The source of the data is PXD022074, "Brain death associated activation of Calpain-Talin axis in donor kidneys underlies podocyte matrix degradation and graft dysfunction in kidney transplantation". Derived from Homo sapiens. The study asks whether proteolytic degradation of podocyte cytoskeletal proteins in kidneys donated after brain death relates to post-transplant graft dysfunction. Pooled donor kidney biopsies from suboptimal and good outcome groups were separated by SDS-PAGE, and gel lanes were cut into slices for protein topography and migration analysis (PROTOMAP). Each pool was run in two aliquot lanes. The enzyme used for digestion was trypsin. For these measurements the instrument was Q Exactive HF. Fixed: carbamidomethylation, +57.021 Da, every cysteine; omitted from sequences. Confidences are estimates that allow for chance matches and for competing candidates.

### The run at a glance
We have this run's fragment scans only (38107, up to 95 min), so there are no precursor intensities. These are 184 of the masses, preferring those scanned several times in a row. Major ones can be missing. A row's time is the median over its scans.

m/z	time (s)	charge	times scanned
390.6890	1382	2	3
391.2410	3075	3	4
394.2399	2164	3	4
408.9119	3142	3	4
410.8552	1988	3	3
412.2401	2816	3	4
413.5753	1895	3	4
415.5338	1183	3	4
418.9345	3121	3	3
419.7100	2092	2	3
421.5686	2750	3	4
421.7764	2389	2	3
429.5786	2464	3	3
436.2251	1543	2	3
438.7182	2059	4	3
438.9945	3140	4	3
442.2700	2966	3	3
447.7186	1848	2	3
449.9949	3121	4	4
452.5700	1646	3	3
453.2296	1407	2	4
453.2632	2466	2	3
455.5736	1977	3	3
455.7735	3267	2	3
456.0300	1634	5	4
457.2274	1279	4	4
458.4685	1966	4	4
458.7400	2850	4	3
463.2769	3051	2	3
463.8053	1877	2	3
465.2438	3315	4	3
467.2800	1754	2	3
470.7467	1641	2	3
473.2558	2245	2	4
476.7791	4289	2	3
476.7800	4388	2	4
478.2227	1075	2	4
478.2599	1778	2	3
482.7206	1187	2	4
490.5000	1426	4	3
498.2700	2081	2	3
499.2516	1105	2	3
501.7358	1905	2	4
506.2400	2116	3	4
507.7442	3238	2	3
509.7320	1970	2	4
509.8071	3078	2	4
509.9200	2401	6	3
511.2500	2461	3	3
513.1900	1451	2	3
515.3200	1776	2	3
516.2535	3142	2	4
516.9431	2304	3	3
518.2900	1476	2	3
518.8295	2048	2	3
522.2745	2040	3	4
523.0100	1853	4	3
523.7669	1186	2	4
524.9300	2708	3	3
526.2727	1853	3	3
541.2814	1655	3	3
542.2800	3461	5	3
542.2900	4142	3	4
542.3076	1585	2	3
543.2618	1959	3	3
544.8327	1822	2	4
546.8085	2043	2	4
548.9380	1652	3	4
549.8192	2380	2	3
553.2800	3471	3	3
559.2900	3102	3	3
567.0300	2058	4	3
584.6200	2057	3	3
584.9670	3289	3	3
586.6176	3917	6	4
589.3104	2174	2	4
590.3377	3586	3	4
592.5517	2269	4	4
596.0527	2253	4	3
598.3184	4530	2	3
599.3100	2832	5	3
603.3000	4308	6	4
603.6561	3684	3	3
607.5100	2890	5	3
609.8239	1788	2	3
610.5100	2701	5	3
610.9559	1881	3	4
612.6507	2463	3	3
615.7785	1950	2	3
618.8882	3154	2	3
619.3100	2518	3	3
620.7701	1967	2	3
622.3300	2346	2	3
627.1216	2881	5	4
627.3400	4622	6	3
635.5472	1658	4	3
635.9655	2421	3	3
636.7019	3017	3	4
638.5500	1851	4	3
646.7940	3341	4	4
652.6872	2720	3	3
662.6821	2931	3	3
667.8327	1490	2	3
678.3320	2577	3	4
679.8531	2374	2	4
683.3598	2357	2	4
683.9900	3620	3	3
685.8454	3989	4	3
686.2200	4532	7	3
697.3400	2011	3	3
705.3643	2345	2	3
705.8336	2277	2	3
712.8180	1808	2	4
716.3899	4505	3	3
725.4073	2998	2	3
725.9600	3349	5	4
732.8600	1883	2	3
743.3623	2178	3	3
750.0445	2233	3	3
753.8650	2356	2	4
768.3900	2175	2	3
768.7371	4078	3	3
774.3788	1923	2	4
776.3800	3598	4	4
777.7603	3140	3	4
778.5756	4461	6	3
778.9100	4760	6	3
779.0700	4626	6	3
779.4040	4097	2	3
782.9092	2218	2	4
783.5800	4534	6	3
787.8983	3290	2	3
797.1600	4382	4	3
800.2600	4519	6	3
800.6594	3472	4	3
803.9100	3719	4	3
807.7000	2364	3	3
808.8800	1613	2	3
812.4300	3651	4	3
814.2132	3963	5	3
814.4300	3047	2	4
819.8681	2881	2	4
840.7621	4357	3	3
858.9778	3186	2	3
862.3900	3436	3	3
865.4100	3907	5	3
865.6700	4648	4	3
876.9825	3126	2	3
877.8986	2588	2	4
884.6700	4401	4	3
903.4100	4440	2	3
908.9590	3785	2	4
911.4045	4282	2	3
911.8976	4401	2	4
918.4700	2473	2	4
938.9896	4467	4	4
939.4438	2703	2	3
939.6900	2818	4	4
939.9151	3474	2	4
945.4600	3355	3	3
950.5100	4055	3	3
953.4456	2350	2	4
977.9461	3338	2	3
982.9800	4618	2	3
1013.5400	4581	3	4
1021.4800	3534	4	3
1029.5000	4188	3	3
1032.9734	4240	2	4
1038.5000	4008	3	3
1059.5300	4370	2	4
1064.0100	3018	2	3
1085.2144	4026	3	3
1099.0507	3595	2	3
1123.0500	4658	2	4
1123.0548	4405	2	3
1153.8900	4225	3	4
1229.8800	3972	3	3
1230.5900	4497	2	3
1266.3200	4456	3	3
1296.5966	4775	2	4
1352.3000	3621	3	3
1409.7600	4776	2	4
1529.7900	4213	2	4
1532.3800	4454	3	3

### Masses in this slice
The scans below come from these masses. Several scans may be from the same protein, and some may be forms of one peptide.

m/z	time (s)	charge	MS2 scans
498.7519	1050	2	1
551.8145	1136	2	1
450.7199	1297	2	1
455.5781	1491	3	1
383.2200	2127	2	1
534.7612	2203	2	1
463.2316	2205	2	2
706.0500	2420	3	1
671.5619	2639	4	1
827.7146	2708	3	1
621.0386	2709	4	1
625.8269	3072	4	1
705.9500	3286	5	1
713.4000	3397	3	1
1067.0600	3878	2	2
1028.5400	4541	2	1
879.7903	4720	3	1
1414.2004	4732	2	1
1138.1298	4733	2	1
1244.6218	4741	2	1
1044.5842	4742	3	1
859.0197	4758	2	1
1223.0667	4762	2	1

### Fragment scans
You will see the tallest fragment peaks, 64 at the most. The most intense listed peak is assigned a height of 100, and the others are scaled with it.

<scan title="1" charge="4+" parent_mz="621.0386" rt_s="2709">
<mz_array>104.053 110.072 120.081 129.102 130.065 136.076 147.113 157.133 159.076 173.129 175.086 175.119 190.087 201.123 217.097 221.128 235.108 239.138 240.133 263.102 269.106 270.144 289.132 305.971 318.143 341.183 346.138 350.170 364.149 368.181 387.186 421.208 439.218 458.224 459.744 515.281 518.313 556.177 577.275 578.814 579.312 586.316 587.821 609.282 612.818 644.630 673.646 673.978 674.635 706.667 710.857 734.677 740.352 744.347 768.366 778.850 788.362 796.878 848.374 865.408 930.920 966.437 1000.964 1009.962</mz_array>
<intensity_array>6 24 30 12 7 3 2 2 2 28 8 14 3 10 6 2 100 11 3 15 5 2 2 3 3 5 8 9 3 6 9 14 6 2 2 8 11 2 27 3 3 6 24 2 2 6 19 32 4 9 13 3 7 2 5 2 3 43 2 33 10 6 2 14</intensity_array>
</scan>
Interpretation: DFTVSAMHGDMDQKERDVIMR (99%)
Protein: Eukaryotic initiation factor 4A-I (EIF4A1, P60842)
Ion assignments: 104.05 imm(M), 110.07 imm(H), 120.08 imm(F), 159.08 int. SA, 173.13 int. TV-CO, 175.12 y1, 201.12 int. TV, 235.11 a2, 263.10 b2, 269.11 int. MH, 289.13 y2-NH3, 346.14 b3-H2O, 364.15 b3, 459.74 y7^2, 515.28 y8-NH3^2, 518.31 y4, 577.28 y14^3, 578.81 y9-H2O^2, 579.31 y9-NH3^2, 587.82 y9^2, 644.63 y16^3, 673.65 y17^3, 673.98 y17^3 13C, 706.67 y18^3, 710.86 y11^2, 740.35 y19^3, 768.37 y12^2, 788.36 y13-NH3^2, 796.88 y13^2, 865.41 y14^2, 930.92 y15^2, 966.44 y16^2, 1000.96 y17-H2O^2, 1009.96 y17^2

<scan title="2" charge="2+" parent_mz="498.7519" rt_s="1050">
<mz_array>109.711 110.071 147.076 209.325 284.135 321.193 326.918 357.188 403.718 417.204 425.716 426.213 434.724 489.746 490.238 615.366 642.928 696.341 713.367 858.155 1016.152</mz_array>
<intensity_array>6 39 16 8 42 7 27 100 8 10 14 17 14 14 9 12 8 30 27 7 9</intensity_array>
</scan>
Interpretation: RRVEGDHQ (90%)
Protein: Tropomodulin-3 (TMOD3, Q9NYL9)
Ion assignments: 110.07 imm(H), 147.08 y1, 284.14 y2, 357.19 b6^2, 417.20 b7-NH3^2, 425.72 b7^2, 489.75 precursor-H2O^2, 490.24 precursor-NH3^2, 696.34 b6-NH3, 713.37 b6

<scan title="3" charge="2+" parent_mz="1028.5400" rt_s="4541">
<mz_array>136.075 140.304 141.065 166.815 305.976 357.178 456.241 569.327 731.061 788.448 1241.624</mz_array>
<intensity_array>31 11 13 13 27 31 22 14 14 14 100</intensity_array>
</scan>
Interpretation: [Acetyl]-NTVVLFVPQQEAWVVER (40%)
Protein: Stomatin-like protein 2, mitochondrial (STOML2, Q9UJZ1), if the peptide is right
Ion assignments: 357.18 b3, 456.24 b4, 569.33 b5, 1241.62 y10

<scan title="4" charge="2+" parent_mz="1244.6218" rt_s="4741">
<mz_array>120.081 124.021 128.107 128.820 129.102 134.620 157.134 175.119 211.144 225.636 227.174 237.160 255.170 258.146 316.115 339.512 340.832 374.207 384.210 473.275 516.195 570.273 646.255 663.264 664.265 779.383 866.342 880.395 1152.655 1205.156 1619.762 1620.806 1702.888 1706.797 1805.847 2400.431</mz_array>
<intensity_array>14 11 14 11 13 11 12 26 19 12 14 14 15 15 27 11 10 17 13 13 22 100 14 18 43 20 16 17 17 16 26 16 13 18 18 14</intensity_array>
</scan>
Interpretation: [Acetyl]-LVEEGIVSPSDLDLVMSEGLGMR (35%)
Protein: Lambda-crystallin homolog (CRYL1, Q9Y2S2), if the peptide is right
Ion assignments: 128.11 a1, 175.12 y1, 227.17 a2, 237.16 b2-H2O, 255.17 b2, 384.21 b3, 570.27 b5, 880.40 y8, 1619.76 y15, 1706.80 y16, 1805.85 y17

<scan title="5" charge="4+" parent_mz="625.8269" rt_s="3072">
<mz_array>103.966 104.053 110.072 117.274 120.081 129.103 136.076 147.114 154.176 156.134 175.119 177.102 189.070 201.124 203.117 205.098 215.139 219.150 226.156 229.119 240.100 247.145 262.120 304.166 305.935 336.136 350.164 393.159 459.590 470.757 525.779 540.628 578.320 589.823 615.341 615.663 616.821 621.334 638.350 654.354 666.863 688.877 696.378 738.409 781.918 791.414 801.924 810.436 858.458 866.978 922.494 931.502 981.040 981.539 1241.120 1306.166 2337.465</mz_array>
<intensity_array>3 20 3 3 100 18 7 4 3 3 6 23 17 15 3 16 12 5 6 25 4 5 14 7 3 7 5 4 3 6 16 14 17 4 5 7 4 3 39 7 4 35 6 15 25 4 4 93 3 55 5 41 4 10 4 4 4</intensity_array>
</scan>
Interpretation: MGFGFVEIGSVTPKPQEGNPRPR (99%)
Protein: Dihydroorotate dehydrogenase (quinone), mitochondrial (DHODH, Q02127)
Ion assignments: 104.05 imm(M), 120.08 imm(F), 175.12 y1, 177.10 int. GF-CO, 189.07 b2, 201.12 int. VT, 205.10 int. GF, 219.15 int. FV-CO, 226.16 int. PK, 229.12 int. VE, 247.15 int. FV, 262.12 int. GFG, 304.17 int. GFV, 336.14 b3, 393.16 b4, 459.59 y12^3, 525.78 y9^2, 540.63 y15^3, 578.32 y16^3, 589.82 y10^2, 621.33 y17^3, 638.35 y11^2, 654.35 y18^3, 688.88 y12^2, 696.38 y6, 738.41 y13^2, 781.92 y14^2, 801.92 y15-NH3^2, 810.44 y15^2, 858.46 y16-NH3^2, 866.98 y16^2, 922.49 y17-H2O^2, 931.50 y17^2, 981.04 y18^2

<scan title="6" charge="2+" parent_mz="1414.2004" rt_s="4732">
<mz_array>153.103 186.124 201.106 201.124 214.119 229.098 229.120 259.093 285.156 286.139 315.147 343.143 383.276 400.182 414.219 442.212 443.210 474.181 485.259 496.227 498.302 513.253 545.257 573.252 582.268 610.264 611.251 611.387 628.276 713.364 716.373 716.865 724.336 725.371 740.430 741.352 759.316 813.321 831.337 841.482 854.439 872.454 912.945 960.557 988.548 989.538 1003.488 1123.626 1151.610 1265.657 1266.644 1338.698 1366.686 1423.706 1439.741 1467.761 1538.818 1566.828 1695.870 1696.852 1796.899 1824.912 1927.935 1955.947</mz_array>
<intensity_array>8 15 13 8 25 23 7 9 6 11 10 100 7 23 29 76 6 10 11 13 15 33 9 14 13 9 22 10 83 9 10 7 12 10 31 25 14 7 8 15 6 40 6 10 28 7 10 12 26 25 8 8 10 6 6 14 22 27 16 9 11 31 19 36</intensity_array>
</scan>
Interpretation: ILRDIETFYNTTVEEMPMNVADLI (99%)
Protein: Eukaryotic initiation factor 4A-II (EIF4A2, Q14240)
Ion assignments: 285.16 int. NVA, 286.14 int. VAD, 343.14 int. PMN, 383.28 b3, 400.18 int. NVAD, 442.21 int. PMNV, 474.18 int. MPMN, 498.30 b4, 513.25 int. PMNVA, 611.39 b5, 628.28 int. PMNVAD, 725.37 b12-H2O^2, 740.43 b6, 841.48 b7, 854.44 y8-H2O, 872.45 y8, 912.95 b15^2, 960.56 a8, 988.55 b8, 1003.49 y9, 1151.61 b9, 1265.66 b10, 1338.70 a11, 1366.69 b11, 1467.76 b12, 1538.82 a13, 1566.83 b13, 1695.87 b14, 1796.90 a15, 1824.91 b15, 1955.95 b16

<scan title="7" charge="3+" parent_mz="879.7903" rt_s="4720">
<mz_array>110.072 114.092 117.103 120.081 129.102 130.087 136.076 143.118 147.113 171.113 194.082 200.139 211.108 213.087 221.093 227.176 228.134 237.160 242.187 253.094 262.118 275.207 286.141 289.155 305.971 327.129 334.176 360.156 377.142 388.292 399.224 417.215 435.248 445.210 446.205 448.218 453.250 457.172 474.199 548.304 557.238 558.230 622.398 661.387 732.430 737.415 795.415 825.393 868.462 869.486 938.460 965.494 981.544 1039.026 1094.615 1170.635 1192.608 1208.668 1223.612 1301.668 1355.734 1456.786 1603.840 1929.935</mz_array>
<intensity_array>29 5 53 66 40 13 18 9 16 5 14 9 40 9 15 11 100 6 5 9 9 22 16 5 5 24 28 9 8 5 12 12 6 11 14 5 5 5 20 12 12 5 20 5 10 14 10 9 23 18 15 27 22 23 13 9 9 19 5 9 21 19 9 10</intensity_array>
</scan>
Interpretation: VQYGIFPDNFTFNLLMDSFIKK (99%)
Protein: Small ribosomal subunit protein mS27 (MRPS27, Q92552)
Ion assignments: 120.08 imm(F), 129.10 y1-H2O, 130.09 y1-NH3, 136.08 imm(Y), 143.12 int. GI-CO, 147.11 y1, 171.11 int. GI, 200.14 a2, 211.11 b2-NH3, 213.09 int. PD, 221.09 int. YG, 227.18 int. LL, 228.13 b2, 242.19 int. IK, 262.12 int. NF, 275.21 y2, 327.13 int. PDN, 334.18 int. YGI, 360.16 int. FPD, 377.14 int. DNF, 388.29 y3, 448.22 b4, 474.20 int. FPDN, 622.40 y5, 737.42 y6, 868.46 y7, 965.49 y16^2, 981.54 y8, 1039.03 y17^2, 1094.62 y9, 1208.67 y10, 1355.73 y11, 1456.79 y12, 1603.84 y13

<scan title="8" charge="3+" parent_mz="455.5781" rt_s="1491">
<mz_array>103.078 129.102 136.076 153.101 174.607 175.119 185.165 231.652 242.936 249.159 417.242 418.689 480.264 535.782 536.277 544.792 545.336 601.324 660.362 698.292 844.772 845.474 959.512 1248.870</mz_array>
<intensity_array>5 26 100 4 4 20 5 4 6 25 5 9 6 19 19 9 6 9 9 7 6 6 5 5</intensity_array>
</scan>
Interpretation: YLENGKDKLER (99%)
Protein: HLA class I histocompatibility antigen, B alpha chain (HLA-B, P01889)
Ion assignments: 136.08 imm(Y), 175.12 y1, 249.16 a2, 417.24 y3, 480.26 y8^2, 535.78 y9-H2O^2, 536.28 y9-NH3^2, 544.79 y9^2, 545.34 y4, 601.32 y10^2, 660.36 y5, 845.47 y7, 959.51 y8

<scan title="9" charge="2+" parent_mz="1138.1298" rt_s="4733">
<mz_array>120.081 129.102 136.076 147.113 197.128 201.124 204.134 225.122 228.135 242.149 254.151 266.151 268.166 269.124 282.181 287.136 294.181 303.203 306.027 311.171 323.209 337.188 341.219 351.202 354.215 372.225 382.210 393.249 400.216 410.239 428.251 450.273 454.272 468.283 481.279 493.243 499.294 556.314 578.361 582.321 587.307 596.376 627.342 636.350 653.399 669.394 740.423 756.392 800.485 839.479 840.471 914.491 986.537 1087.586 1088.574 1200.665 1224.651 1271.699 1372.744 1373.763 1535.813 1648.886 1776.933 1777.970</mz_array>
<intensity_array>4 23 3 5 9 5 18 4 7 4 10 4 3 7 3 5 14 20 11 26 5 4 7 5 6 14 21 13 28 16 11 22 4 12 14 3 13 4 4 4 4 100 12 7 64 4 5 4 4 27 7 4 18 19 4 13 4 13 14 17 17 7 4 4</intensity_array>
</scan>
Interpretation: AGASLVQLYTALTFWGPPVVGK (99%)
Protein: Dihydroorotate dehydrogenase (quinone), mitochondrial (DHODH, Q02127)
Ion assignments: 120.08 imm(F), 129.10 y1-H2O, 136.08 imm(Y), 147.11 y1, 197.13 int. PV, 201.12 int. SL, 204.13 y2, 228.14 int. VQ, 242.15 int. QL, 269.12 b4-H2O, 287.14 b4, 294.18 int. PPV, 303.20 y3, 341.22 int. LVQ, 351.20 int. GPPV, 372.23 a5, 382.21 b5-H2O, 393.25 int. PPVV, 400.22 b5, 428.25 int. SLVQ, 481.28 b6-H2O, 499.29 b6, 596.38 y6, 627.34 b7, 636.35 y12^2, 653.40 y7, 740.42 b8, 839.48 y8, 986.54 y9, 1087.59 y10, 1200.67 y11, 1271.70 y12, 1372.74 y13, 1535.81 y14, 1648.89 y15, 1776.93 b17

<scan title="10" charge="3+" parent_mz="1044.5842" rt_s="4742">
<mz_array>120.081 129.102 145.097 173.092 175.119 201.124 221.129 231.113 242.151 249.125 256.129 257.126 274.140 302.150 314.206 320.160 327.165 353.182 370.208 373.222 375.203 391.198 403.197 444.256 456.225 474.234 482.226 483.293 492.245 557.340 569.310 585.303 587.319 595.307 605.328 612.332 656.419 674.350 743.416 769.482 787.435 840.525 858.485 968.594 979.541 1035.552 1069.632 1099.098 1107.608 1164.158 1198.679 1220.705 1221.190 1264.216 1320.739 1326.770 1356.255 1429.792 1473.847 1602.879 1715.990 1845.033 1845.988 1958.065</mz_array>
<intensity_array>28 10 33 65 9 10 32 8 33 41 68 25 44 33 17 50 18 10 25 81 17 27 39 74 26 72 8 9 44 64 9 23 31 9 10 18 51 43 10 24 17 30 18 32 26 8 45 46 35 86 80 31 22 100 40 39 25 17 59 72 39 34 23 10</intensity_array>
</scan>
Interpretation: TATFAISILQQLEIEFKETQALVLAPTR (99%)
Protein: Eukaryotic initiation factor 4A-II (EIF4A2, Q14240)
Ion assignments: 120.08 imm(F), 145.10 a2, 173.09 b2, 175.12 y1, 201.12 int. IS, 221.13 int. TF-CO, 231.11 int. TF-H2O, 242.15 int. LQ, 249.13 int. TF, 256.13 b3-H2O, 257.13 int. QQ, 274.14 b3, 302.15 int. ATF-H2O, 314.21 int. ISI, 320.16 int. ATF, 370.21 int. LQQ, 373.22 y3, 391.20 int. ATFA, 403.20 b4-H2O, 444.26 y4, 474.23 b5-H2O, 483.29 int. ILQQ, 492.25 b5, 557.34 y5, 587.32 b6-H2O, 605.33 b6, 656.42 y6, 674.35 b7-H2O, 769.48 y7, 787.44 b8-H2O, 840.53 y8, 858.49 y15^2, 968.59 y9, 979.54 y17^2, 1069.63 y10, 1099.10 y19-NH3^2, 1107.61 y19^2, 1164.16 y20^2, 1198.68 y11, 1220.71 y21^2, 1264.22 y22^2, 1320.74 y23^2, 1326.77 y12, 1356.26 y24^2, 1429.79 y25^2, 1473.85 y13, 1602.88 y14, 1715.99 y15, 1845.03 y16, 1958.07 y17

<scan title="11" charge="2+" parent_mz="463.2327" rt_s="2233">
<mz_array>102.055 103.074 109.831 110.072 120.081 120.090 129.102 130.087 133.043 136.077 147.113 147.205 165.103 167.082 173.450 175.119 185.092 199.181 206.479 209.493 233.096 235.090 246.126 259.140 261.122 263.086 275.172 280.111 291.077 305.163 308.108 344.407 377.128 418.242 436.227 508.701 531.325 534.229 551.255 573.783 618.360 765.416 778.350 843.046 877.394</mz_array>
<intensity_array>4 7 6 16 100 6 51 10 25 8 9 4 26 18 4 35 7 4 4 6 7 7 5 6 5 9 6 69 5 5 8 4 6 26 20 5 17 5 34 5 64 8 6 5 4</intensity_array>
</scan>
Interpretation: CFSLAATR (99%)
Protein: Tropomodulin-3 (TMOD3, Q9NYL9)
Ion assignments: 120.08 imm(F), 133.04 a1, 175.12 y1, 259.14 y2-NH3, 280.11 a2, 308.11 b2, 377.13 b3-H2O, 418.24 y4, 531.33 y5, 618.36 y6, 765.42 y7

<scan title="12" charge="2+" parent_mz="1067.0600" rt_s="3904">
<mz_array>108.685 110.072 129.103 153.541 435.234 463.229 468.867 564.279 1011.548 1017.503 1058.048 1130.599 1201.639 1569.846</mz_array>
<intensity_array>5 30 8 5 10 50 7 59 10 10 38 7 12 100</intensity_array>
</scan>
Interpretation: no reliable match

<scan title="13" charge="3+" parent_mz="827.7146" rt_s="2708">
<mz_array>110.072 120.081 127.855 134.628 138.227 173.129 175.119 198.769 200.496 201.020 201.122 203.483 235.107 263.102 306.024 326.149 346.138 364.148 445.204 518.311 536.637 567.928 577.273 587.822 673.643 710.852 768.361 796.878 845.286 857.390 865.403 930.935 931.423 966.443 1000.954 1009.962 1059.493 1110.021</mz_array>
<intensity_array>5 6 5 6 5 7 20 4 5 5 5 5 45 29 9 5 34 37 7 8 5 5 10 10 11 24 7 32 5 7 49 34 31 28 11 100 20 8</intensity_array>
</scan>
Same neutral mass as scan 1, in a different charge state and at about the same time. The peaks in common include scan 1's y9^2, y11^2, y12^2, y13^2, y14^2, y15^2, y16^2 and y17^2.
Interpretation: DFTVSAMHGDMDQKERDVIMR (99%)
Protein: Eukaryotic initiation factor 4A-I (EIF4A1, P60842)
Ion assignments: 110.07 imm(H), 120.08 imm(F), 173.13 int. TV-CO, 175.12 y1, 201.12 int. TV, 235.11 a2, 263.10 b2, 346.14 b3-H2O, 364.15 b3, 445.20 b8^2, 518.31 y4, 587.82 y9^2, 710.85 y11^2, 768.36 y12^2, 796.88 y13^2, 865.40 y14^2, 930.94 y15^2, 966.44 y16^2, 1000.95 y17-H2O^2, 1009.96 y17^2, 1059.49 y18^2, 1110.02 y19^2

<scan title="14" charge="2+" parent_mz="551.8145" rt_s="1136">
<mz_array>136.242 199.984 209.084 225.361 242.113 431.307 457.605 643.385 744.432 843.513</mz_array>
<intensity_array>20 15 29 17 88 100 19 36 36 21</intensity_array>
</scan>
Interpretation: GTTVTPDKRK (90%)
Protein: Proteasomal ubiquitin receptor ADRM1 (ADRM1, Q16186)
Ion assignments: 242.11 b3-H2O, 431.31 y3, 643.39 y5, 744.43 y6, 843.51 y7

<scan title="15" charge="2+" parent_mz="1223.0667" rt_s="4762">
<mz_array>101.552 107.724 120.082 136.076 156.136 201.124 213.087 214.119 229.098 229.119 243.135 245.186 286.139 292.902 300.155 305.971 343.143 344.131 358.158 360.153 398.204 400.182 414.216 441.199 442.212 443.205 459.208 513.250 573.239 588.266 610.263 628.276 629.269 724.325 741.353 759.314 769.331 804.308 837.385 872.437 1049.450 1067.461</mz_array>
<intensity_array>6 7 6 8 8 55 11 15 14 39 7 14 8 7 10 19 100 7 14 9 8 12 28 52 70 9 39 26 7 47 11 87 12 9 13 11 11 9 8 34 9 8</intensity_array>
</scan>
Relative to scan 6, this peptide measures about 382.27 Da lighter. The peaks in common include scan 6's y8. Shifted by that mass: scan 6's b5 to 229.12 (b2 here), b6 to 358.16 (b3 here), b7 to 459.21 (b4 here), b9 to 769.33 (b6 here).
Interpretation: DIETFYNTTVEEMPMNVADLI (90%)
Protein: Eukaryotic initiation factor 4A-II (EIF4A2, Q14240)
Ion assignments: 120.08 imm(F), 136.08 imm(Y), 201.12 a2, 229.12 b2, 245.19 y2, 286.14 int. VAD, 300.16 int. ADL, 343.14 int. PMN, 358.16 b3, 400.18 int. NVAD, 441.20 b4-H2O, 442.21 int. PMNV, 459.21 b4, 513.25 int. PMNVA, 588.27 b5-H2O, 628.28 int. PMNVAD, 769.33 b6, 872.44 y8, 1067.46 b9-H2O

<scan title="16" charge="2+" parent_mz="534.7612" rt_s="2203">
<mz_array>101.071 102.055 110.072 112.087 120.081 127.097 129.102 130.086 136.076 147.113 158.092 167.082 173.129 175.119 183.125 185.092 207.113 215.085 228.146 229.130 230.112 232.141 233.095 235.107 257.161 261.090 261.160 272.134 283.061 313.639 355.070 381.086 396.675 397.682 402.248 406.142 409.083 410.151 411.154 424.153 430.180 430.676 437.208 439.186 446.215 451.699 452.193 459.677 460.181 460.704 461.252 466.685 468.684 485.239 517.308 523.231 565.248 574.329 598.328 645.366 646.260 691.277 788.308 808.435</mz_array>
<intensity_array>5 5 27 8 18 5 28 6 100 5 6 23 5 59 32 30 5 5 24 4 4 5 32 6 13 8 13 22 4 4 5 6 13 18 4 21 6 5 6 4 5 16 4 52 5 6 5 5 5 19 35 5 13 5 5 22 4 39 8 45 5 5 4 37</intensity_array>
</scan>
Interpretation: EMYALTQGR (99%)
Protein: Dihydroorotate dehydrogenase (quinone), mitochondrial (DHODH, Q02127)
Ion assignments: 101.07 imm(Q), 102.06 a1, 112.09 imm(R-NH3), 136.08 imm(Y), 158.09 y1-NH3, 175.12 y1, 207.11 int. YA-CO, 230.11 int. TQ, 232.14 y2, 233.10 a2, 235.11 int. YA, 261.09 b2, 406.14 b3-H2O, 424.15 b3, 461.25 y4, 574.33 y5, 645.37 y6, 808.44 y7

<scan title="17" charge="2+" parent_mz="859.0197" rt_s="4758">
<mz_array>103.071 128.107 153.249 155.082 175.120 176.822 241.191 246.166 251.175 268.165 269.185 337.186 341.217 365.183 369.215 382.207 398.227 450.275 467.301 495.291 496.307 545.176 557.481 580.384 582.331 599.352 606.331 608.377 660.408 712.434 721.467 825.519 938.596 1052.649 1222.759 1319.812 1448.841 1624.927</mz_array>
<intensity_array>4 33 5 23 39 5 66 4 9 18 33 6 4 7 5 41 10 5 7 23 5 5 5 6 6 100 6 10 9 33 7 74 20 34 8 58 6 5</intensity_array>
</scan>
Interpretation: [Acetyl]-ILEPGLNILIPVLDR (85%)
Protein: Stomatin-like protein 2, mitochondrial (STOML2, Q9UJZ1)
Ion assignments: 128.11 a1, 155.08 int. PG, 175.12 y1, 241.19 a2, 251.18 b2-H2O, 268.17 int. PGL, 269.19 b2, 341.22 int. LNI, 382.21 int. PGLN, 398.23 b3, 495.29 b4, 582.33 y5-NH3, 599.35 y5, 608.38 int. PGLNIL, 660.41 y12^2, 712.43 y6, 825.52 y7, 938.60 y8, 1052.65 y9, 1222.76 y11, 1319.81 y12, 1448.84 y13

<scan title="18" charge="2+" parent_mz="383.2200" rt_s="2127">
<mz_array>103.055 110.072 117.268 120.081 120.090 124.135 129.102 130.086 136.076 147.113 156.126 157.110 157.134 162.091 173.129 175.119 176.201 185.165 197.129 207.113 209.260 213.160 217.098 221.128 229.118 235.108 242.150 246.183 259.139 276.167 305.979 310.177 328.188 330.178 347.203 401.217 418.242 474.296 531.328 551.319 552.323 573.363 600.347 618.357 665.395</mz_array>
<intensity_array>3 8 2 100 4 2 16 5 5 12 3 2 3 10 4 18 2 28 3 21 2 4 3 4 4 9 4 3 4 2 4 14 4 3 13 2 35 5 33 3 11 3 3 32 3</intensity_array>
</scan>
Relative to scan 11, the neutral mass is about 160.03 Da lighter. Shared peaks include that scan's y1, y4, y5 and y6.
Interpretation: FSLAATR (90%)
Protein: Tropomodulin-3 (TMOD3, Q9NYL9) (or a close relative)
Ion assignments: 120.08 imm(F), 157.11 y1-H2O, 175.12 y1, 207.11 a2, 217.10 b2-H2O, 235.11 b2, 259.14 y2-NH3, 276.17 y2, 330.18 b3-H2O, 347.20 y3, 401.22 b4-H2O, 418.24 y4, 531.33 y5, 600.35 y6-H2O, 618.36 y6

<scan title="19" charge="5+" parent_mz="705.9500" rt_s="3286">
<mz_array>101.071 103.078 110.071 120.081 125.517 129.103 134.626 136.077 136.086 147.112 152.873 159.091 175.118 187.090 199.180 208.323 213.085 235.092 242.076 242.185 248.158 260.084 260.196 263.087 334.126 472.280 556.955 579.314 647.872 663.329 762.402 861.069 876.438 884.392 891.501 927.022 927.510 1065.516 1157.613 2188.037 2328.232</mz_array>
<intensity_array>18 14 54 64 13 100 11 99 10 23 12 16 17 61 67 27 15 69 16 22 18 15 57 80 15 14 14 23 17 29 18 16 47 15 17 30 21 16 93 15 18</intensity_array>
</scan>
Interpretation: unidentified
Some peaks fit a peptide that may have been co-isolated: MMANGILKVPAINVNDSVTK/3 at m/z 705.72, with 147.11 y1, 248.16 y2, 263.09 b2, 334.13 b3, 663.33 y6, 762.40 y7, 876.44 y8, 1157.61 y11

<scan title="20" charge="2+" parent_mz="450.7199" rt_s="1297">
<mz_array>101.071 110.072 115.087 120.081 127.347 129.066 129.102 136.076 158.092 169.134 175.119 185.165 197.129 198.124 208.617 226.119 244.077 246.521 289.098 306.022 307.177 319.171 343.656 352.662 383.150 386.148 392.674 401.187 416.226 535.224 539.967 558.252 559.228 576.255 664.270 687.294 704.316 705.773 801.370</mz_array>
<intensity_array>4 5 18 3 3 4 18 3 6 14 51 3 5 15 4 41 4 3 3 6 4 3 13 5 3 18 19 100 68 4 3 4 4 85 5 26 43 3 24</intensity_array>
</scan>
Interpretation: VPQCPSGR (99%)
Protein: Proteasomal ubiquitin receptor ADRM1 (ADRM1, Q16186)
Ion assignments: 101.07 imm(Q), 158.09 y1-NH3, 169.13 a2, 175.12 y1, 197.13 b2, 198.12 int. PQ-CO, 208.62 y4^2, 226.12 int. PQ, 289.10 int. QC, 307.18 b3-H2O, 319.17 y3, 343.66 y6-H2O^2, 352.66 y6^2, 386.15 int. PQC, 392.67 y7-NH3^2, 401.19 y7^2, 416.23 y4, 559.23 y5-NH3, 576.26 y5, 687.29 y6-NH3, 704.32 y6, 801.37 y7

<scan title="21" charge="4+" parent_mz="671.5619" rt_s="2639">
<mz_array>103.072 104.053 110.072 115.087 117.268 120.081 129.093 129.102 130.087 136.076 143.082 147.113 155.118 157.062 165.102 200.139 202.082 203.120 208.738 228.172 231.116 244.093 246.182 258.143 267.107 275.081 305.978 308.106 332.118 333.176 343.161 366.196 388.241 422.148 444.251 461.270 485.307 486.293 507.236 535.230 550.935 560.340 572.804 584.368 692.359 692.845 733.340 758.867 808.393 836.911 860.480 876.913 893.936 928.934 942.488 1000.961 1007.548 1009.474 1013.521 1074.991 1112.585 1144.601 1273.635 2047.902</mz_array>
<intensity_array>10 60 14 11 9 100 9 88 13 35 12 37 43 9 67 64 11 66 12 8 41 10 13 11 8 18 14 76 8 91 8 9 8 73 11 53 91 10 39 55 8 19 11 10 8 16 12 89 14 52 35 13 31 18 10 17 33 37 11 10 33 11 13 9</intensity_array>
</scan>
Interpretation: FCNIMGSSNGVDQEHFSNVVKGEK (99%)
Protein: Tropomodulin-3 (TMOD3, Q9NYL9)
Ion assignments: 104.05 imm(M), 110.07 imm(H), 120.08 imm(F), 129.10 y1-H2O, 130.09 y1-NH3, 147.11 y1, 202.08 int. SN, 244.09 int. DQ, 258.14 y2-H2O, 267.11 int. EH, 275.08 int. CN, 308.11 b2, 333.18 y3, 343.16 int. VDQ, 422.15 b3, 444.25 y4-NH3, 461.27 y4, 507.24 a4, 535.23 b4, 560.34 y5, 572.80 y10^2, 692.36 y12-H2O^2, 692.85 y12-NH3^2, 758.87 y13^2, 808.39 y14^2, 836.91 y15^2, 860.48 y8, 893.94 y16^2, 928.93 y17-NH3^2, 1000.96 y19-NH3^2, 1007.55 y9, 1009.47 y19^2, 1074.99 y20^2, 1144.60 y10, 1273.64 y11

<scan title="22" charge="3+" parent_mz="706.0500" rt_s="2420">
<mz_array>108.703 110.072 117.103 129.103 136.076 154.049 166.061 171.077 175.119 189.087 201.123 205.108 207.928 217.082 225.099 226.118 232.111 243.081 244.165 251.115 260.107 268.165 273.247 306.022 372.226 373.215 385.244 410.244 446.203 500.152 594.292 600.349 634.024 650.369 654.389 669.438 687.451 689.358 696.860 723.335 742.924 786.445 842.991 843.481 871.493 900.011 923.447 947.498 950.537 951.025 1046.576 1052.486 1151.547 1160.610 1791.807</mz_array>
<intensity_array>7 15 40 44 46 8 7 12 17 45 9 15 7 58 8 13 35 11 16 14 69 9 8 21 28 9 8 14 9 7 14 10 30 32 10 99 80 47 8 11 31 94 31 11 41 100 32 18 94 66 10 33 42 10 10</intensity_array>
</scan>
Interpretation: SETGGLSGKPLRDLSTQTIR (90%)
Protein: Dihydroorotate dehydrogenase (quinone), mitochondrial (DHODH, Q02127)
Ion assignments: 175.12 y1, 189.09 a2, 217.08 b2, 372.23 y3-NH3, 600.35 y5-H2O, 634.02 y18^3, 650.37 y11^2, 742.92 y13^2, 786.45 y14^2, 842.99 y15^2, 871.49 y16^2, 900.01 y17^2, 950.54 y18^2

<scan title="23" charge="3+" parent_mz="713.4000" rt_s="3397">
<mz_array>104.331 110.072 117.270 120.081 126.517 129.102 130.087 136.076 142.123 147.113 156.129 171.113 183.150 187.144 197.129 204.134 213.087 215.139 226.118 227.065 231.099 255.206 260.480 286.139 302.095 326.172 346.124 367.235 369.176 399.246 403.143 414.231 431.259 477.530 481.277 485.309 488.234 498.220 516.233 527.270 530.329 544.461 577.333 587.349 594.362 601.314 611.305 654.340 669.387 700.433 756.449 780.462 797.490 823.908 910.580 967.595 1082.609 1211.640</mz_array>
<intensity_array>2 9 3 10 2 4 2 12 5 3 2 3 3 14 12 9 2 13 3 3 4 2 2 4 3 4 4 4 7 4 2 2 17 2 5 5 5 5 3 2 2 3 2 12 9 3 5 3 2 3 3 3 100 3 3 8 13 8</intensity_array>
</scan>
Interpretation: QQ[Deamidated]KQAKLTEDGLPLGVNLGK (45%); alternatively Q[Deamidated]QKQAKLTEDGLPLGVNLGK (20%); alternatively QQKQAKLTEDGLPLGVNLGK via the M+1 peak (15%); alternatively QQKQ[Deamidated]AKLTEDGLPLGVNLGK (5%)
A deamidated peptide is hard to tell from a heavier isotope of the unmodified one.
Protein: Dihydroorotate dehydrogenase (quinone), mitochondrial (DHODH, Q02127)
Ion assignments under the best match: 129.10 y1-H2O, 130.09 y1-NH3, 147.11 y1, 171.11 int. GL, 187.14 int. LT-CO, 197.13 int. LT-H2O, 204.13 y2, 213.09 int. TE-H2O, 215.14 int. LT, 231.10 int. TE, 286.14 int. DGL, 302.10 int. EDG, 346.12 int. TED, 367.24 int. PLGV, 369.18 b3-NH3, 399.25 y8^2, 403.14 int. TEDG, 414.23 y4-NH3, 431.26 y4, 481.28 int. PLGVN, 530.33 y5, 587.35 y6, 594.36 int. PLGVNL, 700.43 y7, 780.46 y8-NH3, 797.49 y8, 910.58 y9, 967.60 y10, 1082.61 y11, 1211.64 y12

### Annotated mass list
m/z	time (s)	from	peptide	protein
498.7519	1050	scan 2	RRVEGDHQ	TMOD3
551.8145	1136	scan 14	GTTVTPDKRK	ADRM1
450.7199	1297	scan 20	VPQCPSGR	ADRM1
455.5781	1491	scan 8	YLENGKDKLER	HLA-B
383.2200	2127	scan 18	FSLAATR	TMOD3 (or a close relative)
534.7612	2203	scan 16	EMYALTQGR	DHODH
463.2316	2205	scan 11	CFSLAATR	TMOD3
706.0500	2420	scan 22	SETGGLSGKPLRDLSTQTIR	DHODH
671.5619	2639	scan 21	FCNIMGSSNGVDQEHFSNVVKGEK	TMOD3
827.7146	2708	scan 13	DFTVSAMHGDMDQKERDVIMR	EIF4A1
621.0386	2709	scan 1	DFTVSAMHGDMDQKERDVIMR	EIF4A1
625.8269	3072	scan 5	MGFGFVEIGSVTPKPQEGNPRPR	DHODH
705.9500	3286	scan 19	no label	-
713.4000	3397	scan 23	QQ[Deamidated]KQAKLTEDGLPLGVNLGK (uncertain)	DHODH
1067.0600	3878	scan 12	no label	-
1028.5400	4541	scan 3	[Acetyl]-NTVVLFVPQQEAWVVER (only a guess)	STOML2, if the peptide is right
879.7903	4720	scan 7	VQYGIFPDNFTFNLLMDSFIKK	MRPS27
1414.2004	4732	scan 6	ILRDIETFYNTTVEEMPMNVADLI	EIF4A2
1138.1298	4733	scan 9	AGASLVQLYTALTFWGPPVVGK	DHODH
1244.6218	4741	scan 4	[Acetyl]-LVEEGIVSPSDLDLVMSEGLGMR (only a guess)	CRYL1, if the peptide is right
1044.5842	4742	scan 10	TATFAISILQQLEIEFKETQALVLAPTR	EIF4A2
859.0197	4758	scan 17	[Acetyl]-ILEPGLNILIPVLDR	STOML2
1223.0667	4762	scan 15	DIETFYNTTVEEMPMNVADLI	EIF4A2

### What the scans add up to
- Scans 2, 11, 18 and 21: 4 peptides of Tropomodulin-3 (TMOD3, Q9NYL9). These scans cover residues 149-172, 231-238 and 345-352 of its 352 residues. 1 of the peptides could also come from a close relative.
- Scans 5, 9, 16, 22 and 23: 5 peptides of Dihydroorotate dehydrogenase (quinone), mitochondrial (DHODH, Q02127). These scans cover residues 110-132, 164-183, 298-326 and 347-368 of its 395 residues.
- Scans 6, 10 and 15: 3 peptides of Eukaryotic initiation factor 4A-II (EIF4A2, Q14240). These scans cover residues 84-111 and 384-407 of its 407 residues.
- Scans 14 and 20: 2 peptides of Proteasomal ubiquitin receptor ADRM1 (ADRM1, Q16186). These scans cover residues 35-44 and 85-92 of its 407 residues.